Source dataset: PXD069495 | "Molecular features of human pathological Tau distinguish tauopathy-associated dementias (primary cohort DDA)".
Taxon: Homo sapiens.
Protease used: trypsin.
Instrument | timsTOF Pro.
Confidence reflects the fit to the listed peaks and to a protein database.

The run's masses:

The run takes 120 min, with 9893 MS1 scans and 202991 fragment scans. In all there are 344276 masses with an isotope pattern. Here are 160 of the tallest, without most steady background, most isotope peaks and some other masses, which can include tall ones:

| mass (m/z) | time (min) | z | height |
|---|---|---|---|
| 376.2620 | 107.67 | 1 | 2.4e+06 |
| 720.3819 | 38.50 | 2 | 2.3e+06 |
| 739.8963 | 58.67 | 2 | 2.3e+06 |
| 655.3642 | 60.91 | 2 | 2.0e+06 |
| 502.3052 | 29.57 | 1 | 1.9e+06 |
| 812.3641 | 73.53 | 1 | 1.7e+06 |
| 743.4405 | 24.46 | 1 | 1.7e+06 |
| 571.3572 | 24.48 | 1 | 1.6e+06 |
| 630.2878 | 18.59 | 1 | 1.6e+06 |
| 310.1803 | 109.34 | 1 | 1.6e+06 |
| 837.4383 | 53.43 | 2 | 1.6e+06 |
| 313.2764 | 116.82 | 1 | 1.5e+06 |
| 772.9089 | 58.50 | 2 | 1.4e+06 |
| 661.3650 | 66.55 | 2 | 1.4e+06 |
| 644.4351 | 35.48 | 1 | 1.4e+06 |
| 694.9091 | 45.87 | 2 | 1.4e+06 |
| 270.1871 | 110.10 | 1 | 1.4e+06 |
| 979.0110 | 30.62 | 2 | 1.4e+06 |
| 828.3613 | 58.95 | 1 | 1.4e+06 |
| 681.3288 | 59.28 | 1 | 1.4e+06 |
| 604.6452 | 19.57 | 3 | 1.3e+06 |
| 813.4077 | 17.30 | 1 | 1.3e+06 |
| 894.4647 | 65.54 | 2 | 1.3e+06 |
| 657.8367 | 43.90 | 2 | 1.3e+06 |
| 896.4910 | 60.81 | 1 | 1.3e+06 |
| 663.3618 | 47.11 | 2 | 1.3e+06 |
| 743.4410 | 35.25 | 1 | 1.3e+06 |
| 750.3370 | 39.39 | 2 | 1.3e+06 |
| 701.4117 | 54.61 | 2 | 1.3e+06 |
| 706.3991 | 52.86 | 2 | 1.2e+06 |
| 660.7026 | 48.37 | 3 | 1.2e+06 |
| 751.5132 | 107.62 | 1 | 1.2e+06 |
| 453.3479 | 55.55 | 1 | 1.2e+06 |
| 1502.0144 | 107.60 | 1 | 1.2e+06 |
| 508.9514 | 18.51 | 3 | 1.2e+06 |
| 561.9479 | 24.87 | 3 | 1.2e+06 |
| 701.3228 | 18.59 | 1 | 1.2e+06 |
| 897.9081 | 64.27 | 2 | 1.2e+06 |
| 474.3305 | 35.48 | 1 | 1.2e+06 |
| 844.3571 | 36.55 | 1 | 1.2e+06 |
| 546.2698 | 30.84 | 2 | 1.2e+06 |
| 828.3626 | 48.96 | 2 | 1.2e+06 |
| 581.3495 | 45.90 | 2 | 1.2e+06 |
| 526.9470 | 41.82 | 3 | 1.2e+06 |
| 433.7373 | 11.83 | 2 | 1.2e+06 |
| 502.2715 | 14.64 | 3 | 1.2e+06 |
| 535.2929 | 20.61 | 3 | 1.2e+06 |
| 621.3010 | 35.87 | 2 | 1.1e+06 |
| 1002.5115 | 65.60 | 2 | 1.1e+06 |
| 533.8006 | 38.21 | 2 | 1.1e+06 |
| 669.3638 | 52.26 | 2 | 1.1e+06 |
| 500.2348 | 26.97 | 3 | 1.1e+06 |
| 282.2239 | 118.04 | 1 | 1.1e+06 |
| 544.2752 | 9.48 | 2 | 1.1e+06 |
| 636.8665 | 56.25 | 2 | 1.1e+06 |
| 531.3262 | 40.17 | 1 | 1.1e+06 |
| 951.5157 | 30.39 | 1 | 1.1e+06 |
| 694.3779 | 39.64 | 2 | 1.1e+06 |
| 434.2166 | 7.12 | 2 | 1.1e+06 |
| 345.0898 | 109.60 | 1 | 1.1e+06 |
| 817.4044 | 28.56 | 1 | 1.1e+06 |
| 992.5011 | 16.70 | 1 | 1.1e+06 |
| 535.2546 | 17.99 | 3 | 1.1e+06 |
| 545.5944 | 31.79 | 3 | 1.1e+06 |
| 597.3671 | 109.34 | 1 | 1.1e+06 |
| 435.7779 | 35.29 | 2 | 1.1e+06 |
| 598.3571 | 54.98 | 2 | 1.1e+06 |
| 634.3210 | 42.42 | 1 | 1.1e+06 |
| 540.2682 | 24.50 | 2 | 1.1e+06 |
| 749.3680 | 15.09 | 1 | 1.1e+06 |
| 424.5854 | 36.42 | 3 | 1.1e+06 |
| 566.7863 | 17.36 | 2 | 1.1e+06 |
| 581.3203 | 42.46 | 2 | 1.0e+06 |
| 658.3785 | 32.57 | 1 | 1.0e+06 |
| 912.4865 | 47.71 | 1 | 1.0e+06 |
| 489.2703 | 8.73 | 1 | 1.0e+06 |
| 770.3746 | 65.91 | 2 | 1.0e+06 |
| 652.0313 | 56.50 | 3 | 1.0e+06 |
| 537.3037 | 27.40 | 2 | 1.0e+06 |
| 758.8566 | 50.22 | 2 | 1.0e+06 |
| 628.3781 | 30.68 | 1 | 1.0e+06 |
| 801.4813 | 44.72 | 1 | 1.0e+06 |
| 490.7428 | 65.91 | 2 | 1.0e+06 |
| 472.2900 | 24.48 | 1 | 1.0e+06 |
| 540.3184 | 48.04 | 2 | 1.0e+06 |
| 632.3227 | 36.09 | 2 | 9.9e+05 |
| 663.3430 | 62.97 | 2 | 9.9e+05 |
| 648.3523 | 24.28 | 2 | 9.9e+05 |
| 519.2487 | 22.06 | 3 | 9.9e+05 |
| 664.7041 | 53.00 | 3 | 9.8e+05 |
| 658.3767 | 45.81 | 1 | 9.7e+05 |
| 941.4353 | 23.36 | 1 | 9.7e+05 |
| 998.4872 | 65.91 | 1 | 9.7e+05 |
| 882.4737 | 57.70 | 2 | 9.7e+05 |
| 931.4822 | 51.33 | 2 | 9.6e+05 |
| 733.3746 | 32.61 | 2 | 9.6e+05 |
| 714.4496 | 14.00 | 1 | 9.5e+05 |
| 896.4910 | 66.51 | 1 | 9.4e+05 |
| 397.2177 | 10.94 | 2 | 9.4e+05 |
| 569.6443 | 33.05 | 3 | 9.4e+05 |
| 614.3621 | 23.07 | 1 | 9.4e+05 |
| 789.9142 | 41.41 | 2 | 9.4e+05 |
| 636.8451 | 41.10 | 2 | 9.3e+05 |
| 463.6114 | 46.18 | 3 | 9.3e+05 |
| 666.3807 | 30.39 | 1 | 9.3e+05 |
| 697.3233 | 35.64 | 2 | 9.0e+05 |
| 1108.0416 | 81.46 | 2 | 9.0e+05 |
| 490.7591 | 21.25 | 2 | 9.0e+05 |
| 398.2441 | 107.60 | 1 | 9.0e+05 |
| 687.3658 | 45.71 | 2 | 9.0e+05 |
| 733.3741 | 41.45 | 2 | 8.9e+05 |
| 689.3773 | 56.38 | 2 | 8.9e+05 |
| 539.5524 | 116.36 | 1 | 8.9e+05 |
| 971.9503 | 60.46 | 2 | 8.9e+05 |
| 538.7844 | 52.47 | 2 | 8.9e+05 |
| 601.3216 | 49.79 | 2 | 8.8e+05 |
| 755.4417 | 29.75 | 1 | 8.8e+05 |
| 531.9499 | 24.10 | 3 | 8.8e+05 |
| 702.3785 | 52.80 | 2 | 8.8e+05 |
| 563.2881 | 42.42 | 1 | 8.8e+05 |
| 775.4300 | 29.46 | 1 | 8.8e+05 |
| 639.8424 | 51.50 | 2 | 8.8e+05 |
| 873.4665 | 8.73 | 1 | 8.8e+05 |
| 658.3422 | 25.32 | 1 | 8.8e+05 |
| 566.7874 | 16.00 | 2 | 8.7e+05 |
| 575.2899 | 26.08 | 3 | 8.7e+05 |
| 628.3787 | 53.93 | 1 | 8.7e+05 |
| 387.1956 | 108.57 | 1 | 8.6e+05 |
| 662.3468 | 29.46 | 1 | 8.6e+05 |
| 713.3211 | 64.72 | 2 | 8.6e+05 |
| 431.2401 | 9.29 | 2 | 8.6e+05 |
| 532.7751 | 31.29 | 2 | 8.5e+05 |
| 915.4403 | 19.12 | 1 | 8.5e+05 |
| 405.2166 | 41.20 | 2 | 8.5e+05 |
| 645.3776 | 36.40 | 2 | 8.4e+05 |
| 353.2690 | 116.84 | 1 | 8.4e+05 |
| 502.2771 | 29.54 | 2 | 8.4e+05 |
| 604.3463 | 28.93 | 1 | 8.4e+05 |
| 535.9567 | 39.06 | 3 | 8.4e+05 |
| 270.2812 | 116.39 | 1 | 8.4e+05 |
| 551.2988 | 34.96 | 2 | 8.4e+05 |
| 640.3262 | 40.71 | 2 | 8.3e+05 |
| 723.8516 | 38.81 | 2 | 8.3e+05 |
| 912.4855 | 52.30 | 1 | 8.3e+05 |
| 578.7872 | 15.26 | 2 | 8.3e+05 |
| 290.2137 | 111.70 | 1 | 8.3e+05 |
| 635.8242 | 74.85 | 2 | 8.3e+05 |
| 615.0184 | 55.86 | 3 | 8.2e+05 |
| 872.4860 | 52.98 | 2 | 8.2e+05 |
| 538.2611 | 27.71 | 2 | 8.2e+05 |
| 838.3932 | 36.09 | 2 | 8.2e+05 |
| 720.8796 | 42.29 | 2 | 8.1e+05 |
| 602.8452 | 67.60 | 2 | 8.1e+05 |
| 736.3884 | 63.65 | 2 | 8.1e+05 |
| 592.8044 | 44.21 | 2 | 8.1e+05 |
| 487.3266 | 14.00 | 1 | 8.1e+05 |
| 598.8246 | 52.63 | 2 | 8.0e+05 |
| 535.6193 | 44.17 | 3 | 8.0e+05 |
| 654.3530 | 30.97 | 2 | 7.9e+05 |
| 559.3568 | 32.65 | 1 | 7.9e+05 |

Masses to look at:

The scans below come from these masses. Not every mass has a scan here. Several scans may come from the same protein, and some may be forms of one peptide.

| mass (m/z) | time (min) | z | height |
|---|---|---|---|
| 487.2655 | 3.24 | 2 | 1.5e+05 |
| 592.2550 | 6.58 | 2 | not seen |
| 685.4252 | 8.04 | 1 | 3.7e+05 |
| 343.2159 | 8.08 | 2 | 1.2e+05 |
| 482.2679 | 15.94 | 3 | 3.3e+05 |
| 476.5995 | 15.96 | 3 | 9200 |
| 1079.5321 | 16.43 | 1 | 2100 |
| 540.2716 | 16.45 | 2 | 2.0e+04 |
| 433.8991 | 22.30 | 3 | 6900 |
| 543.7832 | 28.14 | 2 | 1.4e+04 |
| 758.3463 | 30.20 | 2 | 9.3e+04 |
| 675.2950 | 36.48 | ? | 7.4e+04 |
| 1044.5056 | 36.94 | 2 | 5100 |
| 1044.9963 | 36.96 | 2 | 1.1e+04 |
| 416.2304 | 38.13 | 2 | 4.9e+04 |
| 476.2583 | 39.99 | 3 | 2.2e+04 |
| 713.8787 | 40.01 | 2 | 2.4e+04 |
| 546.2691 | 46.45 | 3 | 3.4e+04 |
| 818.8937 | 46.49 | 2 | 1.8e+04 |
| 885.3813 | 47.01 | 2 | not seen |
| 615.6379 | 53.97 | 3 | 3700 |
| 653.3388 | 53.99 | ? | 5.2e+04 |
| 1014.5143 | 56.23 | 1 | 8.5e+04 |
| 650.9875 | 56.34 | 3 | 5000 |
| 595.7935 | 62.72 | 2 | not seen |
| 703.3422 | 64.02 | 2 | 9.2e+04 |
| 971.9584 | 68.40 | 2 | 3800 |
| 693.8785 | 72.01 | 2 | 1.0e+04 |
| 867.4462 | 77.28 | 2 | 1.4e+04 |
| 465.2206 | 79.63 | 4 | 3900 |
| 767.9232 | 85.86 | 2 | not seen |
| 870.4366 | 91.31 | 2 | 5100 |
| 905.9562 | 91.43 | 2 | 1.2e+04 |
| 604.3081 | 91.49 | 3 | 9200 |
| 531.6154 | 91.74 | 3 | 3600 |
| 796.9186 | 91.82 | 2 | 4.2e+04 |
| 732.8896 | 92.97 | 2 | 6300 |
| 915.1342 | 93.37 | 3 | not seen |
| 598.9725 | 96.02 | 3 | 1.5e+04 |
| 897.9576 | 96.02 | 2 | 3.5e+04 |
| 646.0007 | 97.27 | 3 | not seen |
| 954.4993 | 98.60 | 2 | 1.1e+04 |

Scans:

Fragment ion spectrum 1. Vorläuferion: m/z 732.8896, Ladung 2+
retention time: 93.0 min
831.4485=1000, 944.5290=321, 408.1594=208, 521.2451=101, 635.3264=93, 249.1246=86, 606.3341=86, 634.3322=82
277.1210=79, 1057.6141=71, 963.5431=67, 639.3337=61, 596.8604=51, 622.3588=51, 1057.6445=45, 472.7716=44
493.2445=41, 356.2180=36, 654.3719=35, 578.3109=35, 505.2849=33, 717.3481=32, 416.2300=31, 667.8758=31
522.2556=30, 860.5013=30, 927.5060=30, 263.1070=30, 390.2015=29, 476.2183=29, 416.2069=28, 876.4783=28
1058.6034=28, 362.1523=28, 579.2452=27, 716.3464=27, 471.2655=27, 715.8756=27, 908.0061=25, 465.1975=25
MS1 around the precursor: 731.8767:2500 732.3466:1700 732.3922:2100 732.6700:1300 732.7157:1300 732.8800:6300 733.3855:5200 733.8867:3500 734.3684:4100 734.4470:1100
Likeliest peptide: EFMILPVGAANFR (secure)
Protein: Alpha-enolase (ENO1, P06733)
Peak labels: y8 (831.45); y9 (944.53); b3 (408.16); b4 (521.25); y6 (635.33); a2 (249.12); a5 (606.33); b5 (634.33); b2 (277.12); y10 (1057.61); y9++ (472.77); y5 (578.31); internal-FMIL (505.28); y8++ (416.23); y9-NH3 (927.51)

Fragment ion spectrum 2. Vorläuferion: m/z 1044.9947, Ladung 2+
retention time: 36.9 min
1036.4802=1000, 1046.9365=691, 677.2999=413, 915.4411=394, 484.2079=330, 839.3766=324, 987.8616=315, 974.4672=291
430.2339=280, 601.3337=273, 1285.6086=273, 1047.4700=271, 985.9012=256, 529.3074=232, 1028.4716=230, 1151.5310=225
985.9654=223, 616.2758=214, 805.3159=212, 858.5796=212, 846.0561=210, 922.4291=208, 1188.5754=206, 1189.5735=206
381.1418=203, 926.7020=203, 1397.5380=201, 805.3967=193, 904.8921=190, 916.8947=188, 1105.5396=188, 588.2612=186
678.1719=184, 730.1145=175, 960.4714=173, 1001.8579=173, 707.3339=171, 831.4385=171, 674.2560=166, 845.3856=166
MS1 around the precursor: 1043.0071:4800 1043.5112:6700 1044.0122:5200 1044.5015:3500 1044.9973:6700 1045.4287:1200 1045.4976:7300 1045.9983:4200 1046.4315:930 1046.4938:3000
Likeliest peptide: GAEPETGSAVSAAQC[+71.0371]QVGPTR via the M+2 peak (favoured)
Protein: Translation initiation factor eIF2B subunit delta (EIF2B4, Q9UI10), if the peptide is right
Peak labels: y18++ (915.44); y5 (529.31); y11 (1188.58); y11 isotope (1189.57)

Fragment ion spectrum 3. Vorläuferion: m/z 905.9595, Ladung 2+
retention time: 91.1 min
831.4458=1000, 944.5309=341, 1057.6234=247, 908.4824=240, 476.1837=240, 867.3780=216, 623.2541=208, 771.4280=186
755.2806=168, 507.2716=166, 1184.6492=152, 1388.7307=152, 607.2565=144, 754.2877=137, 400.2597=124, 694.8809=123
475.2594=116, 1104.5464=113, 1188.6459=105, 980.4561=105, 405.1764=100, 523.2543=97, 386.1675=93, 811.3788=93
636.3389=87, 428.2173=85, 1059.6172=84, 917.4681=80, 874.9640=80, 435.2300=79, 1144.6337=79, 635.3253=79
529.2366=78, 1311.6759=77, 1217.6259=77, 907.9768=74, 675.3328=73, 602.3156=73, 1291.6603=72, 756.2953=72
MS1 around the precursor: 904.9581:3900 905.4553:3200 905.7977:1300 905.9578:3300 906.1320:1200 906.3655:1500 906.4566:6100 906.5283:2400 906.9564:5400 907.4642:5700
Compared with scan 1, this peptide measures about 346.14 Da heavier. The peaks in common include that scan's y6, y8, y9 and y10. Moved by the same mass: that scan's b2 to 623.25 (b5 here), b3 to 754.29 (b6 here), b4 to 867.38 (b7 here), b5 to 980.46 (b8 here).
Likeliest peptide: AM[+15.9949]QEFMILPVGAANFR (probable)
Protein: Alpha-enolase (ENO1, P06733)
Peak labels: y8 (831.45); y9 (944.53); y10 (1057.62); b4 (476.18); b7 (867.38); b5 (623.25); y4 (507.27); b6 (754.29); y11 (1188.65); b8 (980.46); internal-QEF (405.18); y6 (635.33); b13-CH4SO (1311.68)

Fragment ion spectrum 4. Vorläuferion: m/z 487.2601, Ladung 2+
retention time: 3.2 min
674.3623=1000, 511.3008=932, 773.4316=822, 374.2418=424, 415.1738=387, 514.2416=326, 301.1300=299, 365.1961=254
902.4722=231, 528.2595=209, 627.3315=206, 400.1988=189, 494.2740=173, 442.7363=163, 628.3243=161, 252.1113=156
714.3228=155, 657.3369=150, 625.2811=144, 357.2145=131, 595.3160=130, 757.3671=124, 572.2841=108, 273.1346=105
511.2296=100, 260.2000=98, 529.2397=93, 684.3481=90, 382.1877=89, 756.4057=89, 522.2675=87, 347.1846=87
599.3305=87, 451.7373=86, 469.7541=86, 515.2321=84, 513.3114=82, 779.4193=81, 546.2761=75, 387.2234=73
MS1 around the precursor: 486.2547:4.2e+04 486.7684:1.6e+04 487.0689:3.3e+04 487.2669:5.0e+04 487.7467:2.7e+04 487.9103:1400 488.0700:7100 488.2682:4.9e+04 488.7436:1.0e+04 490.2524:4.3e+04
Likeliest peptide: AEVYHNLK (secure)
Protein: Alpha-enolase (ENO1, P06733)
Peak labels: y5 (674.36); y4 (511.30); y6 (773.43); y3 (374.24); internal-YHN (415.17); internal-VYHN (514.24); internal-YH (301.13); internal-HNL (365.20); y7 (902.47); internal-YHNL (528.26); internal-VYH (400.20); y4-NH3 (494.27); y7-H2O++ (442.74); internal-HN (252.11); b6 (714.32); y5-NH3 (657.34); y3-NH3 (357.21); internal-YH-CO (273.13); y2 (260.20); internal-EVYH (529.24); y6-NH3 (756.41); y7++ (451.74); y6++ (387.22)

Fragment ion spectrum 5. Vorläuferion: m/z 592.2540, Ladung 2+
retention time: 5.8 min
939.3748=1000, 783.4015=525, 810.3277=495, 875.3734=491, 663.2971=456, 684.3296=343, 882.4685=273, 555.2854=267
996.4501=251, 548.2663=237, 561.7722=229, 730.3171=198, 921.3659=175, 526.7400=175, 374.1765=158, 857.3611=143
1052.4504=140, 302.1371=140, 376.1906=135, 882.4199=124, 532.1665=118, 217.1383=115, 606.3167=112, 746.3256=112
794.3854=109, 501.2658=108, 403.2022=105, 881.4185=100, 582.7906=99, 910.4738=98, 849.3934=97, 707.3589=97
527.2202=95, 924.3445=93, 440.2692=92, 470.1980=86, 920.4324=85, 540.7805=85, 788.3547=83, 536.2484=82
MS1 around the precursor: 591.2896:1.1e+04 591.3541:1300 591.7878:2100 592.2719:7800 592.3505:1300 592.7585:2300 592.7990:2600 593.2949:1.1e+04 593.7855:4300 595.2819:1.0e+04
Likeliest peptide: MIEM[+15.9949]DGTENK (secure)
Protein: Alpha-enolase (ENO1, P06733)
Peak labels: y8 (939.37); y7 (810.33); y8-CH4SO (875.37); y6 (663.30); y5 (548.27); y8-H2O (921.37); y9++ (526.74); b3 (374.18); y9 (1052.45); a2 (217.14); y8++ (470.20)

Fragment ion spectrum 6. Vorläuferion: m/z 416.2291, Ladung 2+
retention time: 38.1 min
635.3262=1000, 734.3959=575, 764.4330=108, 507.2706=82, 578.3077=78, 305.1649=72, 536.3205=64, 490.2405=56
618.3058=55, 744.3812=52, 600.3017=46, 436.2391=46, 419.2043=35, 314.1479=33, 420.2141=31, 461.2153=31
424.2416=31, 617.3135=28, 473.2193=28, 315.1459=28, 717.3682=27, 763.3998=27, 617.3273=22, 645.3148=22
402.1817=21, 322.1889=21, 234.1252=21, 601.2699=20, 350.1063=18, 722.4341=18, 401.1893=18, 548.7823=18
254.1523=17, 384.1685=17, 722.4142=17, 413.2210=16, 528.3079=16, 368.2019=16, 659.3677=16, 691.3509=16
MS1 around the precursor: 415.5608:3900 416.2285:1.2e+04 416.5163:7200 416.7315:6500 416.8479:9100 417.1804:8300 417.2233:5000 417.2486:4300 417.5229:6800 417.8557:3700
Likeliest peptide: PVGAANFR (secure)
Protein: Alpha-enolase (ENO1, P06733)
Peak labels: y6 (635.33); y7 (734.40); y4 (507.27); y5 (578.31); y2-NH3 (305.16); y4-NH3 (490.24); y6-NH3 (618.31); y3 (436.24); y3-NH3 (419.20); internal-GAAN (314.15); y7-NH3 (717.37); y2 (322.19); b3 (254.15)

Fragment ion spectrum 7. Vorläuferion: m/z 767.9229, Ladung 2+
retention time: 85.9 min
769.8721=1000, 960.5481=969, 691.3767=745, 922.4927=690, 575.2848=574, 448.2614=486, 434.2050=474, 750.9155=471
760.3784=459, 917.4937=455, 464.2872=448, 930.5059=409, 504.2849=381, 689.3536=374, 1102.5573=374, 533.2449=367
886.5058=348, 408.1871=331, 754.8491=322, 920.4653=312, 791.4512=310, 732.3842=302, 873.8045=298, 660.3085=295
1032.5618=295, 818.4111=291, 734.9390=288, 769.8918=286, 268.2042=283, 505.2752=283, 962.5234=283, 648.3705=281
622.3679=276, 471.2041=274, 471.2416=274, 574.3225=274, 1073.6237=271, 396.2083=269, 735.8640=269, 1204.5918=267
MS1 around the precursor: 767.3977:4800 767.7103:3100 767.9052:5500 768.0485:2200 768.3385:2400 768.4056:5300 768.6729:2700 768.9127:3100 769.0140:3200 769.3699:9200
Likeliest peptide: FGAN[+0.9840]AILGVSLAVC[+71.0371]K (uncertain)
Protein: Alpha-enolase (ENO1, P06733) (or a close relative), if the peptide is right
Peak labels: y9 (960.55); y6 (691.38); b6 (575.28); y10 (1073.62)

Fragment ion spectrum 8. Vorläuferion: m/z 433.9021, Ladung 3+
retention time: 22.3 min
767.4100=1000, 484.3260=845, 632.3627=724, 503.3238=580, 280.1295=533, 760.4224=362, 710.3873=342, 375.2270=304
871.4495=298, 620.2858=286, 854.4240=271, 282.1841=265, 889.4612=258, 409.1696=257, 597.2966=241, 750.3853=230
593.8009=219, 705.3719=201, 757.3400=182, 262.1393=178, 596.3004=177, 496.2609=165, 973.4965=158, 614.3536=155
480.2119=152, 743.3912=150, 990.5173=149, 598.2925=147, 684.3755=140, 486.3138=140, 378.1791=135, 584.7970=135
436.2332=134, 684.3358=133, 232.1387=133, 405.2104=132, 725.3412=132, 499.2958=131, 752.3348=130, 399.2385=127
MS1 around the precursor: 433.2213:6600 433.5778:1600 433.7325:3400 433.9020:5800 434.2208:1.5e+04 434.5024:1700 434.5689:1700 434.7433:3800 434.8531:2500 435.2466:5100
Likeliest peptide: LN[-17.0265]VTEQEKIDK (favoured)
Protein: Alpha-enolase (ENO1, P06733), if the peptide is right
Peak labels: y5 (632.36); y4 (503.32); y6 (760.42); y3 (375.23); y7-H2O (871.45); a3 (282.18); y7 (889.46); y10++ (593.80); y2 (262.14); y8-NH3 (973.50); y5-H2O (614.35); y6-NH3 (743.39); y8 (990.52); y10-H2O++ (584.80); y7-H2O++ (436.23)

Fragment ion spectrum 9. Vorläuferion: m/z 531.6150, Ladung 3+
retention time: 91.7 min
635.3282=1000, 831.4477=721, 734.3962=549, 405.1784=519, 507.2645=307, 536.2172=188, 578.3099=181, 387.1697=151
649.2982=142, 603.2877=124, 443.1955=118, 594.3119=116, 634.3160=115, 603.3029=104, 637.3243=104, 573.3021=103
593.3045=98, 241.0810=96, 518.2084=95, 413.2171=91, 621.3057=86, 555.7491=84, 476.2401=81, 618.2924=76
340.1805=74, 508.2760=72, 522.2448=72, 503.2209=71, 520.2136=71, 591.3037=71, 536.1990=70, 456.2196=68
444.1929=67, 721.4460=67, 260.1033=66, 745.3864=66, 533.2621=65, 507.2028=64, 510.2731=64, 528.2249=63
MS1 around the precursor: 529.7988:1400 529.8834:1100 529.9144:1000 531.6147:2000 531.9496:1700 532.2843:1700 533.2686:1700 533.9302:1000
Relative to scan 1, this peptide measures about 128.06 Da heavier. Shared peaks include that scan's y5, y6 and y8. Moved by the same mass: scan 1's b2 to 405.18 (b3 here), b3 to 536.22 (b4 here), b4 to 649.30 (b5 here).
Likeliest peptide: QEFMILPVGAANFR (secure)
Protein: Alpha-enolase (ENO1, P06733)
Peak labels: y6 (635.33); y8 (831.45); y7 (734.40); b3 (405.18); y4 (507.26); b4 (536.22); y5 (578.31); b3-H2O (387.17); b5 (649.30); b2-NH3 (241.08); b4-H2O (518.21); a5 (621.31); y6-NH3 (618.29)

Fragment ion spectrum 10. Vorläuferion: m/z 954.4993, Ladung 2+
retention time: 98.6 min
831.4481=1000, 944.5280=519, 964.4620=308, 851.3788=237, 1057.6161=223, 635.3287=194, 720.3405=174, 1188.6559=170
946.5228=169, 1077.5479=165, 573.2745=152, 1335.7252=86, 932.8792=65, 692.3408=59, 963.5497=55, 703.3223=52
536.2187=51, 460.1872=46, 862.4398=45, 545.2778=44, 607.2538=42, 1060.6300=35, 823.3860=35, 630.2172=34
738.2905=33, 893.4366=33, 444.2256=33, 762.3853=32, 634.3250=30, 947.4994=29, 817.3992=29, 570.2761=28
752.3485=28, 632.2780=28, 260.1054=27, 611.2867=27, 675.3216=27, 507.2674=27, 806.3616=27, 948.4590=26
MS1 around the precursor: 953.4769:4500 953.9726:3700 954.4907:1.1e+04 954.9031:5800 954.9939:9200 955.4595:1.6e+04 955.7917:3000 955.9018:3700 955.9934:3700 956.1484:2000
Compared with scan 9, this peptide measures about 315.16 Da heavier. The peaks in common include scan 9's y4, y6 and y8. Shifted by that mass: that scan's b3 to 720.34 (b6 here), b4 to 851.38 (b7 here), b5 to 964.46 (b8 here).
Likeliest peptide: LAMQEFMILPVGAANFR (secure)
Protein: Alpha-enolase (ENO1, P06733)
Peak labels: y8 (831.45); y9 (944.53); b8 (964.46); b7 (851.38); y10 (1057.62); y6 (635.33); b6 (720.34); y11 (1188.66); b9 (1077.55); b5 (573.27); y12 (1335.73); a6 (692.34); internal-MQEF (536.22); internal-AMQE (460.19); y15++ (862.44); a5 (545.28); a7 (823.39); b4 (444.23); internal-MQ (260.11); y4 (507.27)

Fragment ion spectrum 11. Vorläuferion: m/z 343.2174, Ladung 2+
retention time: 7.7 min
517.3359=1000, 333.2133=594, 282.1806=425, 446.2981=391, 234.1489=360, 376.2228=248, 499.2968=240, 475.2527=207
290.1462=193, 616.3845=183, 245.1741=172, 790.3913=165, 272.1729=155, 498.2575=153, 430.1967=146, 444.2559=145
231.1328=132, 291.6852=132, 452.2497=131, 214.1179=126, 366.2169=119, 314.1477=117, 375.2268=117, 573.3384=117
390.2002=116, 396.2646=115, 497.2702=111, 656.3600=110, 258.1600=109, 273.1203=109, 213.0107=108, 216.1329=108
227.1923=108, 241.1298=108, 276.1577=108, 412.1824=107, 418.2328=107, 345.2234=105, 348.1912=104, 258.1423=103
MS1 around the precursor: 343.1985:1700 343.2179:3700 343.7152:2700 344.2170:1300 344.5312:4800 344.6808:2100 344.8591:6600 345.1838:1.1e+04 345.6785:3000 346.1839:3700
Likeliest peptide: APALVSK (probable)
Protein: Alpha-enolase (ENO1, P06733)
Peak labels: y5 (517.34); y3 (333.21); internal-PAL (282.18); y4 (446.30); y2 (234.15); y2-H2O (216.13)

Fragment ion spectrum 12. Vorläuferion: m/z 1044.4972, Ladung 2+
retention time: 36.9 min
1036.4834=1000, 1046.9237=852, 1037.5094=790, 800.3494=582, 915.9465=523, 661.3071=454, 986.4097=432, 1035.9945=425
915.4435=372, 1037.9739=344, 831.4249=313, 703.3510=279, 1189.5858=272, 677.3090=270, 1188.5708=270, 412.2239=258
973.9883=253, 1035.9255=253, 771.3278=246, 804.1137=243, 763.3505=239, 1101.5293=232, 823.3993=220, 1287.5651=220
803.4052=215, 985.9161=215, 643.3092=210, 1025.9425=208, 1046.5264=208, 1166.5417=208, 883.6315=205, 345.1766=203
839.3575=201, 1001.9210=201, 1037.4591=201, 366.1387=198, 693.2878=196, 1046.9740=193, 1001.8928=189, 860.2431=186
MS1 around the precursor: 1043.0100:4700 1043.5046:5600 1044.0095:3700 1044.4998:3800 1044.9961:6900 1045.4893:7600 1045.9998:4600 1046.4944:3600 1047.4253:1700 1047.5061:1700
Likeliest peptide: no peptide assigned

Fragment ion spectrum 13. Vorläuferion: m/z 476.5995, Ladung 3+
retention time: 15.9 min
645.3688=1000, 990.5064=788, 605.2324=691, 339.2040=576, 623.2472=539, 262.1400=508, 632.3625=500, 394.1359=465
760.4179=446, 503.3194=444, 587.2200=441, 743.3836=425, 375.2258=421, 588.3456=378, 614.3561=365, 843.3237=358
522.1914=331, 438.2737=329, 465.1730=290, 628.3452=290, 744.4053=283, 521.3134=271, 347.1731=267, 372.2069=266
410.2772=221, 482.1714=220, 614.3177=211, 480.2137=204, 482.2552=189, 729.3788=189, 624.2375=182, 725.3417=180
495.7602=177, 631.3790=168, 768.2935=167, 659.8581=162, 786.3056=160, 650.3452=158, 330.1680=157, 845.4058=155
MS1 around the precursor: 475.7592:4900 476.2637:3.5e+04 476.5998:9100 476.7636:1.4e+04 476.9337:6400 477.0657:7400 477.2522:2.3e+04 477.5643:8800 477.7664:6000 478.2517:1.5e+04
Likeliest peptide: KLN[-17.0265]VTEQEKIDK (favoured)
Protein: Alpha-enolase (ENO1, P06733), if the peptide is right
Peak labels: y8 (990.51); b3 (339.20); y2 (262.14); y5 (632.36); y6 (760.42); y4 (503.32); y3 (375.23); y5-H2O (614.36); b4 (438.27); b5-H2O (521.31); a4 (410.28); y8++ (495.76); y11++ (650.35); internal-VTE (330.17)

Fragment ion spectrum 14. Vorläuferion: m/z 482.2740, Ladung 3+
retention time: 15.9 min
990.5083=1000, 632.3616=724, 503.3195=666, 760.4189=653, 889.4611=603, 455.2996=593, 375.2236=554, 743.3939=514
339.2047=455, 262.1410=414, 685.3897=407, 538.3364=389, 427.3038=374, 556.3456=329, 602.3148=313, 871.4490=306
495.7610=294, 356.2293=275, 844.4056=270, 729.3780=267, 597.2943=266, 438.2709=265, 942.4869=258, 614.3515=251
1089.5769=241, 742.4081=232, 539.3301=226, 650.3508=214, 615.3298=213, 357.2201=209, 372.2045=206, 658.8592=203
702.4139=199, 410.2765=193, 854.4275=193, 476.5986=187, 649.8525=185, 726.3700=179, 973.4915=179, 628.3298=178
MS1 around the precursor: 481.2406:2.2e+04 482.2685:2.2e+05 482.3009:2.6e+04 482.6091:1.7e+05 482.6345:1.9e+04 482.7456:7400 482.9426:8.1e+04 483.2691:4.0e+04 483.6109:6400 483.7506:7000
Likeliest peptide: KLNVTEQEKIDK (secure)
Protein: Alpha-enolase (ENO1, P06733)
Peak labels: y8 (990.51); y5 (632.36); y4 (503.32); y6 (760.42); y7 (889.46); b4 (455.30); y3 (375.22); y6-NH3 (743.39); b3-NH3 (339.20); y2 (262.14); b6 (685.39); b5-H2O (538.34); a4 (427.30); b5 (556.35); y10++ (602.31); y7-H2O (871.45); y8++ (495.76); b3 (356.23); b4-NH3 (438.27); b8 (942.49); y5-H2O (614.35); y9 (1089.58); y6-H2O (742.41); y11-NH3++ (650.35); y5-NH3 (615.33); y6-NH3++ (372.20); y11++ (658.86); p-NH3+++ (476.60); b11++ (649.85); y8-NH3 (973.49)

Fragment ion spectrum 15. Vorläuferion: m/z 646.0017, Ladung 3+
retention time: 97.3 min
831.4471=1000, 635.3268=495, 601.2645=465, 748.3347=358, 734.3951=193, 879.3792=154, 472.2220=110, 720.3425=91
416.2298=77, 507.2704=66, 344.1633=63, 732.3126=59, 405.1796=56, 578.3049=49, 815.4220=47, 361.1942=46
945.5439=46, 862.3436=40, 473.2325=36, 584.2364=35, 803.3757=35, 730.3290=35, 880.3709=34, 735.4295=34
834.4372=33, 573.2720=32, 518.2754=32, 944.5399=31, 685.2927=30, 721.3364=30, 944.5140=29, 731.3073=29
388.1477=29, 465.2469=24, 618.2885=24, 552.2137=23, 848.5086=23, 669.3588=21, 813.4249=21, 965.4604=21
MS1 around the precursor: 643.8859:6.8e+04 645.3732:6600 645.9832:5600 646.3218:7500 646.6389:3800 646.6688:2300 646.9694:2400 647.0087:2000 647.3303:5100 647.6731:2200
Relative to scan 10, the neutral mass is about 28.00 Da heavier. The peaks in common include that scan's y4, y6, y8 and y9. Moved by the same mass: scan 10's b4 to 472.22, b5 to 601.26, b6 to 748.33, b7 to 879.38.
Likeliest peptide: [+27.9949]-LAMQEFMILPVGAANFR (probable)
Protein: Alpha-enolase (ENO1, P06733)
Peak labels: y8 (831.45); y6 (635.33); b5 (601.26); b6 (748.33); y7 (734.40); b7 (879.38); b4 (472.22); a6 (720.34); y8++ (416.23); y4 (507.27); b3 (344.16); internal-QEF (405.18); y5 (578.30); b7-NH3 (862.34); b5-NH3 (584.24); b6-H2O (730.33); a5 (573.27); y9 (944.54); b6-NH3 (731.31)

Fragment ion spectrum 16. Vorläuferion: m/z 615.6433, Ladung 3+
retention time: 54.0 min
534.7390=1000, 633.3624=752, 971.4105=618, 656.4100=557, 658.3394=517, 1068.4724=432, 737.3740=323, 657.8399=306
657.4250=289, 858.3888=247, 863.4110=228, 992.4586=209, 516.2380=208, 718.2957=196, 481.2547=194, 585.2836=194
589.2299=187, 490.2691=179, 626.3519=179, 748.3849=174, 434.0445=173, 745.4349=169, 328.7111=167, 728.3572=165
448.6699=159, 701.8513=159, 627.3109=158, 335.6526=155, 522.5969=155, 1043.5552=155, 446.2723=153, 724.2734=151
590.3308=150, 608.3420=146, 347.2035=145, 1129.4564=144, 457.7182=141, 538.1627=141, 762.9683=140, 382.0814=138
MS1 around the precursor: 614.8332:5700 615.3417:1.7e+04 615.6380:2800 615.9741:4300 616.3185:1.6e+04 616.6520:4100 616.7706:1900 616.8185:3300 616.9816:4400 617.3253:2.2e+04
Likeliest peptide: DAWASPC[+71.0371]HSYPLVATR (probable)
Protein: Beta-2-syntrophin (SNTB2, Q13425)
Peak labels: y6 (656.41); y11++ (657.84); y6++ (328.71); y13-NH3++ (728.36); y9 (1043.56); y4 (446.27); y3 (347.20)

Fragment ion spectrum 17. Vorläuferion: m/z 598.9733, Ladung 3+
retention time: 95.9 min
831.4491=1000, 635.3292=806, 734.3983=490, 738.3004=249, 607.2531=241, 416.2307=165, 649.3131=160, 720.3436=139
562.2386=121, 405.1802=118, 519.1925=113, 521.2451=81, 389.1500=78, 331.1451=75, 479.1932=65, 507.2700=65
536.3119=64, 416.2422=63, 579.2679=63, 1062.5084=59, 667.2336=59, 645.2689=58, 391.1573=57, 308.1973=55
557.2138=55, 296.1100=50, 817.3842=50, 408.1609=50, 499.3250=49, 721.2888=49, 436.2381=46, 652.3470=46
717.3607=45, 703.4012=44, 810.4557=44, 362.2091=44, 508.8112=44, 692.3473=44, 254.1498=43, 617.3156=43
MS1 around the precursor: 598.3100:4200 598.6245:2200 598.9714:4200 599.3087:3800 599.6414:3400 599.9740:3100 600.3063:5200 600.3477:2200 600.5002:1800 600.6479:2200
Against scan 3, the neutral mass is about 16.01 Da lighter. The peaks in common include scan 3's y4, y6 and y8. Moved by the same mass: that scan's b5 to 607.25.
Likeliest peptide: AMQEFMILPVGAANFR (secure)
Protein: Alpha-enolase (ENO1, P06733)
Peak labels: y8 (831.45); y6 (635.33); y7 (734.40); b6 (738.30); b5 (607.25); y8++ (416.23); internal-QEF (405.18); internal-EFMI (521.25); internal-MQE (389.15); b3 (331.15); y4 (507.27); internal-EFM (408.16); y3 (436.24); y7-NH3 (717.36); internal-PVG (254.15)

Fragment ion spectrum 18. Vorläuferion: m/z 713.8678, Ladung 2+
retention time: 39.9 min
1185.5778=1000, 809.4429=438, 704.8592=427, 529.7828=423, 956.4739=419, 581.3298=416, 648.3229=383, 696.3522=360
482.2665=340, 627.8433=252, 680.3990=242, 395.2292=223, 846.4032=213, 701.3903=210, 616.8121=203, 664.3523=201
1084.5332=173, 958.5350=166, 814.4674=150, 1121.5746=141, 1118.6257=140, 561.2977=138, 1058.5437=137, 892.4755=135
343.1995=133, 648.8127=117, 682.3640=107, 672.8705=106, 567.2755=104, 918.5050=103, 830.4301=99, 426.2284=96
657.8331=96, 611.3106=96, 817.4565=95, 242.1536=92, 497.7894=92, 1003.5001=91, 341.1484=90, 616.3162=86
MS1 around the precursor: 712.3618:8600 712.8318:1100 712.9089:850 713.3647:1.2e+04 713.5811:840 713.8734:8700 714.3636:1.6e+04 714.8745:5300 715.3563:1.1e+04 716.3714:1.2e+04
Likeliest peptide: IQTQM[+15.9949]EVVSTFK (secure)
Protein: Isoform XA of Plasma membrane calcium-transporting ATPase 3 (ATP2B3, Q16720-2) (or a close relative)
Peak labels: y10 (1185.58); y7 (809.44); p-H2O++ (704.86); y8 (956.47); y5 (581.33); y11-H2O++ (648.32); y4 (482.27); y6 (680.40); y3 (395.23); b7 (846.40); y9 (1084.53); y8-CH4SO (892.48); b3 (343.20); y11-NH3++ (648.81); b2 (242.15)

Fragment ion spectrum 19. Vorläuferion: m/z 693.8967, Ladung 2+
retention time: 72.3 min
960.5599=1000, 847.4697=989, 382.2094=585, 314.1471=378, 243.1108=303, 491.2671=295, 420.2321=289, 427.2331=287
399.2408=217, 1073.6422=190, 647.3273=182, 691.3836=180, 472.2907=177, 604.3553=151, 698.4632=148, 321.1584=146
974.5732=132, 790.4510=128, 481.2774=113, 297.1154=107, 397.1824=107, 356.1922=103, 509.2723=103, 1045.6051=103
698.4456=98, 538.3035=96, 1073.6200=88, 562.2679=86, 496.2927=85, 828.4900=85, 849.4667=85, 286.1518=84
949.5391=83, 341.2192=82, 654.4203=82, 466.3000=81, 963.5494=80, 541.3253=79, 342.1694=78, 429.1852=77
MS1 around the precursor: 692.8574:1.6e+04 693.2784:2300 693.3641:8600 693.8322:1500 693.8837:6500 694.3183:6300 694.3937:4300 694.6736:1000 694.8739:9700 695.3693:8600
Likeliest peptide: GANAILGVSLAVC[+71.0371]K (secure)
Protein: Alpha-enolase (ENO1, P06733) (or a close relative)
Peak labels: y9 (960.56); y8 (847.47); b4 (314.15); b3 (243.11); y4 (491.27); y3 (420.23); b5 (427.23); y10 (1073.64); y6 (691.38); y5 (604.36); y2 (321.16); y7 (790.45); b4-NH3 (297.12); a4 (286.15); b11-H2O (949.54)

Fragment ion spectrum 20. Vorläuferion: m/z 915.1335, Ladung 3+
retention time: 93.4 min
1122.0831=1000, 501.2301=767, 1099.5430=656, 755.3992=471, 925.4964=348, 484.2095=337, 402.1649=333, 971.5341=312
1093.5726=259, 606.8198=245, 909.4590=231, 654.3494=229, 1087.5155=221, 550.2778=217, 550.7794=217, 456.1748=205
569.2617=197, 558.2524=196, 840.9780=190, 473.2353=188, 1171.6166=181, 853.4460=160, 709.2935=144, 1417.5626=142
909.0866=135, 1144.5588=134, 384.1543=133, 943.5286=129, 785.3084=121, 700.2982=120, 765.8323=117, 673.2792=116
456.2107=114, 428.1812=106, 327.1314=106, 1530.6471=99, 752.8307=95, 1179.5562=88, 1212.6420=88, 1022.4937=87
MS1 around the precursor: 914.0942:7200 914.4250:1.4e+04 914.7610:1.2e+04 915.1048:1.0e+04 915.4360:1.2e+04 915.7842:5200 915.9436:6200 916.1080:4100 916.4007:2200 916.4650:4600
Likeliest peptide: DATNVGDEGGFAPNILENKEGLELLK (uncertain)
Protein: Alpha-enolase (ENO1, P06733), if the peptide is right
Peak labels: y21++ (1122.08); b5 (501.23); b5-NH3 (484.21); b4 (402.16); y18++ (971.53); y20++ (1093.57); p-NH3+++ (909.46); b6 (558.25); y15++ (840.98); a5 (473.24); y22++ (1171.62); b4-H2O (384.15); b7 (673.28)

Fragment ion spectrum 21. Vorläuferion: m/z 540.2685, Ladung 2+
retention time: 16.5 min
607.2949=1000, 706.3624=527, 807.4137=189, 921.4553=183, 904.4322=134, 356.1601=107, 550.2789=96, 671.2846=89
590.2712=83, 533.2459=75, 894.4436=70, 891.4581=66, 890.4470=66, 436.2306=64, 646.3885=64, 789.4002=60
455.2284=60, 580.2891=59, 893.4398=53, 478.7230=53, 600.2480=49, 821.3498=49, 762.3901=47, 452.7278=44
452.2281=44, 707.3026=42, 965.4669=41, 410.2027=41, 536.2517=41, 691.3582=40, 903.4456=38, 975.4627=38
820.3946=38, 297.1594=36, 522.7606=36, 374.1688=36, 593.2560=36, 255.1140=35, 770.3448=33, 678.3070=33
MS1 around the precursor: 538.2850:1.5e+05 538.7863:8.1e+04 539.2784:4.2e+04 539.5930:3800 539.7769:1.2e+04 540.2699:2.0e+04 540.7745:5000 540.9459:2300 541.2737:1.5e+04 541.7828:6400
Likeliest peptide: SANTVGNFNR (secure)
Protein: Isoform DPPX-S of A-type potassium channel modulatory protein DPP6 (DPP6, P42658-2) (or a close relative)
Peak labels: y5 (607.29); y6 (706.36); y7 (807.41); y8 (921.46); y8-NH3 (904.43); b4-H2O (356.16); y4 (550.28); y5-NH3 (590.27); y4-NH3 (533.25); y3 (436.23); y7-H2O (789.40); b5-H2O (455.23); y8-H2O++ isotope (452.73); y8-H2O++ (452.23); y8-H2O (903.45); y9-NH3 (975.46); b4 (374.17)

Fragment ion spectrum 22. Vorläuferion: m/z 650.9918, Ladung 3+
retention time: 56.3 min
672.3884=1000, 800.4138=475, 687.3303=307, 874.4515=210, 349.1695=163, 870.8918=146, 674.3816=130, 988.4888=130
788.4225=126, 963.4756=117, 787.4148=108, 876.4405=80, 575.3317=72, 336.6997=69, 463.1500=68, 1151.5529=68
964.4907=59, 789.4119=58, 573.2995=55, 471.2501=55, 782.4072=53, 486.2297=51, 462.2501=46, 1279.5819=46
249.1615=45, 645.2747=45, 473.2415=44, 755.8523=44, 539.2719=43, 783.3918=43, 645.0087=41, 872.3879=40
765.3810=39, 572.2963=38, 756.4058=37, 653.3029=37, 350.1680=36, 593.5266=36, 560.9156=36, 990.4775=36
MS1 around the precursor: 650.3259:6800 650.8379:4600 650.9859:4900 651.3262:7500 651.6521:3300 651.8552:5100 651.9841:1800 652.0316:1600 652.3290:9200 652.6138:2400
Likeliest peptide: NKTEVDIYNSDPLIC[+71.0371]R (secure)
Protein: Monoglyceride lipase (MGLL, Q99685)
Peak labels: y5 (672.39); b7 (800.41); b6 (687.33); y7 (874.45); y2 (349.17); y8 (988.49); b8 (963.48); y6 (787.41); y4 (575.33); y5++ (336.70); y9 (1151.55); b7-H2O (782.41); y8-NH3++ (486.23); y3 (462.25); b11 (1279.58); b4 (473.24); b9++ (539.27); b7-NH3 (783.39); b5 (572.30)

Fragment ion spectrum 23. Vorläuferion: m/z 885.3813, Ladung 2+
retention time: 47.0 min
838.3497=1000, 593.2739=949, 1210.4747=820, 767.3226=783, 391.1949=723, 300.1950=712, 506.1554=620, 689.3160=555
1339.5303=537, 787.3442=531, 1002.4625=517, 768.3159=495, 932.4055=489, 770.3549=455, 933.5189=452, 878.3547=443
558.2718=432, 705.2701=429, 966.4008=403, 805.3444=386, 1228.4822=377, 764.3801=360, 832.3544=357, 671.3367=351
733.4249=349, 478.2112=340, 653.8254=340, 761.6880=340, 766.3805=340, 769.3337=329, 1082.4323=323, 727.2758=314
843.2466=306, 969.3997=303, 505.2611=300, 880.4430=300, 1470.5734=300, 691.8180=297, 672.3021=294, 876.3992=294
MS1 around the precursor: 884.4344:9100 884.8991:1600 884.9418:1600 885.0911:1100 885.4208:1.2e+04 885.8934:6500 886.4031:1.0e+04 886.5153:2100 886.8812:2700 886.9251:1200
Likeliest peptide: LSVMEEDQAC[+71.0371]AMESR (secure)
Protein: ATP-binding cassette sub-family A member 2 (ABCA2, Q9BZC7)
Peak labels: y7 (838.35); y5 (593.27); y10 (1210.47); y6 (767.32); y3 (391.19); b3 (300.20); b6 (689.32); y11 (1339.53); b8 (932.41); y8 (966.40); y12-NH3++ (727.28); y12 (1470.57)

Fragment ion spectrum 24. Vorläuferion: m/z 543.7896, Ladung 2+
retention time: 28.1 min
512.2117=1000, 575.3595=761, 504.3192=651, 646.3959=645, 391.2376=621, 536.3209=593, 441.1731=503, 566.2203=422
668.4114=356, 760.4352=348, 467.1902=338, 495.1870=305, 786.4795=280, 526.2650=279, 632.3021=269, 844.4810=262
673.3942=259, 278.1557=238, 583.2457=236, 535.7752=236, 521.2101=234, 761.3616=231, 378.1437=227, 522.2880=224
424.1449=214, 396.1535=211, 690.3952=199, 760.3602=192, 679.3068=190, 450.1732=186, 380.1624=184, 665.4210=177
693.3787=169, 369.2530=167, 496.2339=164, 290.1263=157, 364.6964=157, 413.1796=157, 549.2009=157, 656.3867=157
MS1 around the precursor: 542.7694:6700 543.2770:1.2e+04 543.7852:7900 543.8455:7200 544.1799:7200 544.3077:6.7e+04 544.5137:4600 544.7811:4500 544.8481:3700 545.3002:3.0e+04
Likeliest peptide: [-18.0106]-ETNNAAIIMK (favoured)
Protein: Glia maturation factor beta (GMFB, P60983), if the peptide is right
Peak labels: b5 (512.21); y5 (575.36); y4 (504.32); y6 (646.40); y3 (391.24); b4 (441.17); b6-NH3 (566.22); y7 (760.44); b5-NH3 (495.19); y2 (278.16); b6 (583.25); b4-NH3 (424.14); b7-NH3 (679.31); internal-AAII (369.25); a4 (413.18)

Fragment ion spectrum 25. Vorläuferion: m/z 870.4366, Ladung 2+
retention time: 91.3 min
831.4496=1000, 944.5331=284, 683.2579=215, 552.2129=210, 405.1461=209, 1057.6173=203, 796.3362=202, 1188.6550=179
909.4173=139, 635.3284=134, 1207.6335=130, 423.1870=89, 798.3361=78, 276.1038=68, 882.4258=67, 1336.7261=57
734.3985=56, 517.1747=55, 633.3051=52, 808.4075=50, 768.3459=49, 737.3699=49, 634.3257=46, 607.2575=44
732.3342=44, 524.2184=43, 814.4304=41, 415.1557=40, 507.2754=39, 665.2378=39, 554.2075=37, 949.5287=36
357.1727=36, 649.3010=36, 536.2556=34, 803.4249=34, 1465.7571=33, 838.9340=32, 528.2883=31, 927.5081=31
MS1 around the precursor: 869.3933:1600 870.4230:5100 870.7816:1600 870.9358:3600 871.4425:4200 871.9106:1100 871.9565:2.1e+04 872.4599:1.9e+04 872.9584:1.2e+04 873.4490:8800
Against scan 3, this peptide measures about 71.05 Da lighter. The peaks in common include that scan's y4, y6, y8, y9, y10 and y11. Moved by the same mass: that scan's b4 to 405.15 (b3 here), b5 to 552.21 (b4 here), b6 to 683.26 (b5 here), b7 to 796.34 (b6 here), b8 to 909.42 (b7 here).
Likeliest peptide: M[+15.9949]QEFMILPVGAANFR (secure)
Protein: Alpha-enolase (ENO1, P06733)
Peak labels: y8 (831.45); y9 (944.53); b5 (683.26); b4 (552.21); b3 (405.15); y10 (1057.62); b6 (796.34); y11 (1188.66); b7 (909.42); y6 (635.33); b2 (276.10); y7 (734.40); a6 (768.35); a4 (524.22); y8-NH3 (814.43); y4 (507.28); b5-H2O (665.24); y9-NH3 (927.51)

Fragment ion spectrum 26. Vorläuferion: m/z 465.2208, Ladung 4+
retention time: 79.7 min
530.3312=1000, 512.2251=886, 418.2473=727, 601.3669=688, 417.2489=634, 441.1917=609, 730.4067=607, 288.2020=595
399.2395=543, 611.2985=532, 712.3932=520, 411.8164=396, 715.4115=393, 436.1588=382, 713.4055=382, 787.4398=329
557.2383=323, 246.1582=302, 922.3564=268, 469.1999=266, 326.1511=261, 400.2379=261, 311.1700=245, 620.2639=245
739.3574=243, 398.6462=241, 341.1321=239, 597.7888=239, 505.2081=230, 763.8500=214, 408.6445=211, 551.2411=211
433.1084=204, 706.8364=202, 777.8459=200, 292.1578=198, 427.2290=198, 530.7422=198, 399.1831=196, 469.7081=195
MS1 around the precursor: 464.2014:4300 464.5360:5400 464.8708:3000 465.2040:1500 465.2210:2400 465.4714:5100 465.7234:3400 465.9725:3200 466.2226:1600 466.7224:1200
Likeliest peptide: AAVPSGASTGIYEALELR, carrying an iron(III) ion in place of three protons (+52.911 Da) at an undetermined site (uncertain)
Protein: Alpha-enolase (ENO1, P06733) (or a close relative), if the peptide is right
Peak labels: y4 (530.33); y5 (601.37); y3 (417.25); y2 (288.20); y3-H2O (399.24)

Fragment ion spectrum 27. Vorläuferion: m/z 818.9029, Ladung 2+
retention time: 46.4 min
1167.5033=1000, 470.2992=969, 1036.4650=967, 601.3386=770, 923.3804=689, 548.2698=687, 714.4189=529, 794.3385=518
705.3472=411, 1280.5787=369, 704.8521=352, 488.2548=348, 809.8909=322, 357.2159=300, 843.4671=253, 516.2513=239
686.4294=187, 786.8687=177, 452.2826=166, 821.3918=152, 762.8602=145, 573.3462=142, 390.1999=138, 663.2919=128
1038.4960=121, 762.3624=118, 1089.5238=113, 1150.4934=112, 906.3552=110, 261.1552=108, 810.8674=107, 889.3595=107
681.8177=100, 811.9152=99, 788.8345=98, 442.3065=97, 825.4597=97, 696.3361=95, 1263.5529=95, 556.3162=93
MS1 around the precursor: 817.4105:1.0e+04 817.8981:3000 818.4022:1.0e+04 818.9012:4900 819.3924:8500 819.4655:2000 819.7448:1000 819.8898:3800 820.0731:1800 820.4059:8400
Likeliest peptide: IDKLMIEMDGTENK (secure)
Protein: Alpha-enolase (ENO1, P06733)
Peak labels: y10 (1167.50); b4 (470.30); y9 (1036.47); b5 (601.34); y8 (923.38); y5 (548.27); b6 (714.42); y7 (794.34); y12++ isotope (705.35); y11 (1280.58); y12++ (704.85); internal-DKLM (488.25); p-H2O++ (809.89); b3 (357.22); b7 (843.47); a6 (686.43); b4-H2O (452.28); y13++ isotope (762.86); a5 (573.35); y3 (390.20); y6 (663.29); y13++ (762.36); b9 (1089.52); y10-NH3 (1150.49); y8-NH3 (906.36); y2 (261.16); a4 (442.31); b7-H2O (825.46); y12-NH3++ (696.34); y11-NH3 (1263.55)

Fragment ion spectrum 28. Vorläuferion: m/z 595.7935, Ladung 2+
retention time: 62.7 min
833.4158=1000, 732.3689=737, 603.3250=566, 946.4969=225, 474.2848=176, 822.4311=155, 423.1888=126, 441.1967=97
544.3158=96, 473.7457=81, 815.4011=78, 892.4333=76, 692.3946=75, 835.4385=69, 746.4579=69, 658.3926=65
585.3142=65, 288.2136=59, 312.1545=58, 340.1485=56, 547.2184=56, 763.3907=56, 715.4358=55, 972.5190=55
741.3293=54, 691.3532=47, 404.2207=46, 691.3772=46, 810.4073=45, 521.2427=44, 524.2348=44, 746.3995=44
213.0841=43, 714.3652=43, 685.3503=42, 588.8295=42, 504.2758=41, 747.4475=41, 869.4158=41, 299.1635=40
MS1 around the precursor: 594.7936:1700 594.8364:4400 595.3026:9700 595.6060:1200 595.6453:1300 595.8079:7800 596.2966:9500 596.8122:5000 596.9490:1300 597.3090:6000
Likeliest peptide: EDLTEEWLR (secure)
Protein: Glia maturation factor beta (GMFB, P60983)
Peak labels: y6 (833.42); y5 (732.37); y4 (603.33); y7 (946.50); y3 (474.28); b4-H2O (441.20); y6-H2O (815.40); y4-H2O (585.31); b3-H2O (340.15); y5-H2O (714.37)

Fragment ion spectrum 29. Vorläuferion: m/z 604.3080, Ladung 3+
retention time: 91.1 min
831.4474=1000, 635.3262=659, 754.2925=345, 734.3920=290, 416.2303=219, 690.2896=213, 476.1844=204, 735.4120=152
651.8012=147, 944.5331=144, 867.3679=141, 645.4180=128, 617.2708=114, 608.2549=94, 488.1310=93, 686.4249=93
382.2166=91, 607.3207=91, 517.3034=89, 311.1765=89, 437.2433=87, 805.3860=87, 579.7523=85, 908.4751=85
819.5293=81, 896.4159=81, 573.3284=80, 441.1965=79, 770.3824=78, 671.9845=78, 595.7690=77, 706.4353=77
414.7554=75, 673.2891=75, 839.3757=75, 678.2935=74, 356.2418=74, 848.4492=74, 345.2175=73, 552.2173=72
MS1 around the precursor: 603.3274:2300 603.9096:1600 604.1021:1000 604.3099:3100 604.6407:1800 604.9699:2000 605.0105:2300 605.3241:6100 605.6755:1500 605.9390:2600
Same neutral mass as scan 3, in a different charge state and at about the same time. The peaks in common include that scan's b4, b6, b7, y6, y8 and y9.
Likeliest peptide: AM[+15.9949]QEFMILPVGAANFR (favoured); alternatively AMQEFM[+15.9949]ILPVGAANFR (outside chance)
The fragments leave the site open.
Protein: Alpha-enolase (ENO1, P06733)
Peak labels under the best match: y8 (831.45); y6 (635.33); b6 (754.29); y7 (734.39); y8++ (416.23); b6-CH4SO (690.29); b4 (476.18); y9 (944.53); b7 (867.37); a7 (839.38)

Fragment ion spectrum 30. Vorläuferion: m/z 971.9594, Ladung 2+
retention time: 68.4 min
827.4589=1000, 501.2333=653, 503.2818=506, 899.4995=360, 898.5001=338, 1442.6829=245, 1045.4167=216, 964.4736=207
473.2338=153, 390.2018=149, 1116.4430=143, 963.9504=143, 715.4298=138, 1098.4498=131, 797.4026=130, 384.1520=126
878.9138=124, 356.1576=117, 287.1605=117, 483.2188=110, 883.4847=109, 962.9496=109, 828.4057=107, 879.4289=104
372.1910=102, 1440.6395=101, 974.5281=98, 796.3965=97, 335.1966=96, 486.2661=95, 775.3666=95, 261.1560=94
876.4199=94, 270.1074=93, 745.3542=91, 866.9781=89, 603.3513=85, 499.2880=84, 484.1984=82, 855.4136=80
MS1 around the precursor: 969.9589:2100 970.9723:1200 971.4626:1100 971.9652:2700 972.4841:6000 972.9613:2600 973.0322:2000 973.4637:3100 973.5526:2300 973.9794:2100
Likeliest peptide: DATNVGD[-18.0106]EGGFAPNILENK (outside chance); alternatively DATNVGDE[-18.0106]GGFAPNILENK (outside chance)
The fragments leave the site open.
Protein: Alpha-enolase (ENO1, P06733), if the peptide is right
Peak labels under the best match: y7 (827.46); b5 (501.23); y4 (503.28); y8 isotope (899.50); y8 (898.50); y14 (1442.68); b11 (1045.42); a5 (473.23); y3 (390.20); b12 (1116.44); b12-H2O (1098.45); b4-H2O (384.15); y17++ (878.91); b5-H2O (483.22); p-H2O++ (962.95); y16++ (828.41); y3-H2O (372.19); b15 (1440.64); y2 (261.16); b3-H2O (270.11); b5-NH3 (484.20)

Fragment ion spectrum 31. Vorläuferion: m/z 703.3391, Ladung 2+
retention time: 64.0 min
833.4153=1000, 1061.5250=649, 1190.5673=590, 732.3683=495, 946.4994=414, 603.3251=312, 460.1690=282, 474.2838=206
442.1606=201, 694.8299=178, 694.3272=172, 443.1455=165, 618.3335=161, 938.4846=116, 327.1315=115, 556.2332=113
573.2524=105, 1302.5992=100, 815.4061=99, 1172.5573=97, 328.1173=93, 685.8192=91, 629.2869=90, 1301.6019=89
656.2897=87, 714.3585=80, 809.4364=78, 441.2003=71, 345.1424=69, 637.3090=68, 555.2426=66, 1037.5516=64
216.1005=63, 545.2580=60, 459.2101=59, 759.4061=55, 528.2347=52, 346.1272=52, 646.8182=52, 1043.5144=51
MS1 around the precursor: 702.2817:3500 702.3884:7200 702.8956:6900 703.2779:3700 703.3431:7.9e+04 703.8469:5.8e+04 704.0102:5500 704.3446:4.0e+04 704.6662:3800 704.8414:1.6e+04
Against scan 28, this peptide measures about 215.09 Da heavier. Shared peaks include that scan's y3, y4, y5, y6 and y7.
Likeliest peptide: NTEDLTEEWLR (secure)
Protein: Glia maturation factor beta (GMFB, P60983)
Peak labels: y6 (833.42); y8 (1061.53); y9 (1190.57); y5 (732.37); y7 (946.50); y4 (603.33); b4 (460.17); y3 (474.28); b4-H2O (442.16); p-NH3++ (694.83); p-H2O++ (694.33); b4-NH3 (443.15); b3-H2O (327.13); b5-NH3 (556.23); b5 (573.25); y6-H2O (815.41); y9-H2O (1172.56); b3-NH3 (328.12); b6-H2O (656.29); y5-H2O (714.36); b3 (345.14); y10-H2O++ (637.31); b5-H2O (555.24); b2 (216.10); a5 (545.26); internal-TEDL (459.21); internal-TED (346.13); y8-H2O (1043.51)

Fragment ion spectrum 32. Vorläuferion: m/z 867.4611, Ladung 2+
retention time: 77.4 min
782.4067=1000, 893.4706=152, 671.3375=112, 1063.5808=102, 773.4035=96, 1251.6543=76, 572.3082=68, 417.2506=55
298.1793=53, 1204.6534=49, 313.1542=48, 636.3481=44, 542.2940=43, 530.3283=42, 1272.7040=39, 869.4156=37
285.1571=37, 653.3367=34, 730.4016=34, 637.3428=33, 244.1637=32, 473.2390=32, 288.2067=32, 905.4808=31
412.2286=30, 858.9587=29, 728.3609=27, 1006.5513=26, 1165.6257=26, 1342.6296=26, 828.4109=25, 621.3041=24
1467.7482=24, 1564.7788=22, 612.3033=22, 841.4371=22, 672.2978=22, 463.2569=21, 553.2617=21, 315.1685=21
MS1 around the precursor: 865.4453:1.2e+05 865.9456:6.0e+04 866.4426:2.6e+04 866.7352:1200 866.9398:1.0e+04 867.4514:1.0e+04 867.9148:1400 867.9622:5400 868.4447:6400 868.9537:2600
Likeliest peptide: AVPSGASTGIYEALELR (secure)
Protein: Alpha-enolase (ENO1, P06733) (or a close relative)
Peak labels: y15++ (782.41); y7 (893.47); b8 (671.34); y9 (1063.58); y15-H2O++ (773.40); y11 (1251.65); y3 (417.25); y4 (530.33); b8-H2O (653.34); y6 (730.40); y2 (288.21); p-NH3++ (858.96); b9 (728.36); y8 (1006.55); b10 (841.44)

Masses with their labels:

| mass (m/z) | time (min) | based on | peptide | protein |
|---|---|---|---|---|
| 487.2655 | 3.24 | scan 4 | AEVYHNLK | ENO1 |
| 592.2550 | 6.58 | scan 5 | MIEM[+15.9949]DGTENK | ENO1 |
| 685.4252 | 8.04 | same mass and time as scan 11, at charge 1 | APALVSK | ENO1 |
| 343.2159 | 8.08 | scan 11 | APALVSK | ENO1 |
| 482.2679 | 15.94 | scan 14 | KLNVTEQEKIDK | ENO1 |
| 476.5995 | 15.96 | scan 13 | KLN[-17.0265]VTEQEKIDK (uncertain) | ENO1, if the peptide is right |
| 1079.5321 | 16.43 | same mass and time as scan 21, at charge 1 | SANTVGNFNR | DPP6 (or a close relative) |
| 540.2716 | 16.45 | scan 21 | SANTVGNFNR | DPP6 (or a close relative) |
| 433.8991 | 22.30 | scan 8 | LN[-17.0265]VTEQEKIDK (uncertain) | ENO1, if the peptide is right |
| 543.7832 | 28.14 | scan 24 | [-18.0106]-ETNNAAIIMK (uncertain) | GMFB, if the peptide is right |
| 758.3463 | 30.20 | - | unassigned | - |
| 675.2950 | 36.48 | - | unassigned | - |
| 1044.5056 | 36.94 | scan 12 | unassigned | - |
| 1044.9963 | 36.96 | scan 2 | GAEPETGSAVSAAQC[+71.0371]QVGPTR via the M+2 peak (uncertain) | EIF2B4, if the peptide is right |
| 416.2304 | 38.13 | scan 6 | PVGAANFR | ENO1 |
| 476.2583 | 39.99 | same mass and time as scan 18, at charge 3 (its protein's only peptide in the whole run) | IQTQM[+15.9949]EVVSTFK | ATP2B3 (or a close relative) (rests on one peptide) |
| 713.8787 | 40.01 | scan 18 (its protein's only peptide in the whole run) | IQTQM[+15.9949]EVVSTFK | ATP2B3 (or a close relative) (rests on one peptide) |
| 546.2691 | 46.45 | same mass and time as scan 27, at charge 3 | IDKLMIEMDGTENK | ENO1 |
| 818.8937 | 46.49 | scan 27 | IDKLMIEMDGTENK | ENO1 |
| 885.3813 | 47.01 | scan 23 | LSVMEEDQAC[+71.0371]AMESR | ABCA2 |
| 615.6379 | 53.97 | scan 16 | DAWASPC[+71.0371]HSYPLVATR | SNTB2 |
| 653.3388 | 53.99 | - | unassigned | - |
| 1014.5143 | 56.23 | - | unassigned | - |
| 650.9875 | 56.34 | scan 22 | NKTEVDIYNSDPLIC[+71.0371]R | MGLL |
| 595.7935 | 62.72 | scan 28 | EDLTEEWLR | GMFB |
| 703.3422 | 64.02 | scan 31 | NTEDLTEEWLR | GMFB |
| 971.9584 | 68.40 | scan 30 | DATNVGD[-18.0106]EGGFAPNILENK (only a guess) | ENO1, if the peptide is right |
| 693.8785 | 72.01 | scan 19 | GANAILGVSLAVC[+71.0371]K | ENO1 (or a close relative) |
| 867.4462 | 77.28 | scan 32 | AVPSGASTGIYEALELR | ENO1 (or a close relative) |
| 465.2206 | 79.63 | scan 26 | AAVPSGASTGIYEALELR + an iron(III) ion in place of three protons (+52.911 Da) (site open) (only a guess) | ENO1 (or a close relative), if the peptide is right |
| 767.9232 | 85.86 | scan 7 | FGAN[+0.9840]AILGVSLAVC[+71.0371]K (uncertain) | ENO1 (or a close relative), if the peptide is right |
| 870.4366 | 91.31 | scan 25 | M[+15.9949]QEFMILPVGAANFR | ENO1 |
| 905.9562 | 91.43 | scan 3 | AM[+15.9949]QEFMILPVGAANFR | ENO1 |
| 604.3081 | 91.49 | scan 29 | AM[+15.9949]QEFMILPVGAANFR (site uncertain) | ENO1 |
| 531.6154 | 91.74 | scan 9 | QEFMILPVGAANFR | ENO1 |
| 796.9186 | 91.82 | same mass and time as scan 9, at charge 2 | QEFMILPVGAANFR | ENO1 |
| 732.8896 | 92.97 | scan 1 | EFMILPVGAANFR | ENO1 |
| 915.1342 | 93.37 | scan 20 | DATNVGDEGGFAPNILENKEGLELLK (uncertain) | ENO1, if the peptide is right |
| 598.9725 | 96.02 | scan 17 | AMQEFMILPVGAANFR | ENO1 |
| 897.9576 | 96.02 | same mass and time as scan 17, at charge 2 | AMQEFMILPVGAANFR | ENO1 |
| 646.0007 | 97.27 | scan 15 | [+27.9949]-LAMQEFMILPVGAANFR | ENO1 |
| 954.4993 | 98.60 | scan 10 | LAMQEFMILPVGAANFR | ENO1 |

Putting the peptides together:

- Scans 1, 3, 4, 5, 6, 9, 10, 11, 14, 15, 17, 19, 25, 27, 29 and 32: 13 peptides of Alpha-enolase (ENO1, P06733). These scans cover residues 34-50, 74-103, 107-120, 163-179 and 186-193 of its 434 residues. 2 of the peptides could also come from a close relative. Scans 7, 8, 13, 20, 26 and 30 may belong here too.
- Scans 28 and 31: 2 peptides of Glia maturation factor beta (GMFB, P60983). These scans cover residues 125-135 of its 142 residues. Scan 24 may belong here too.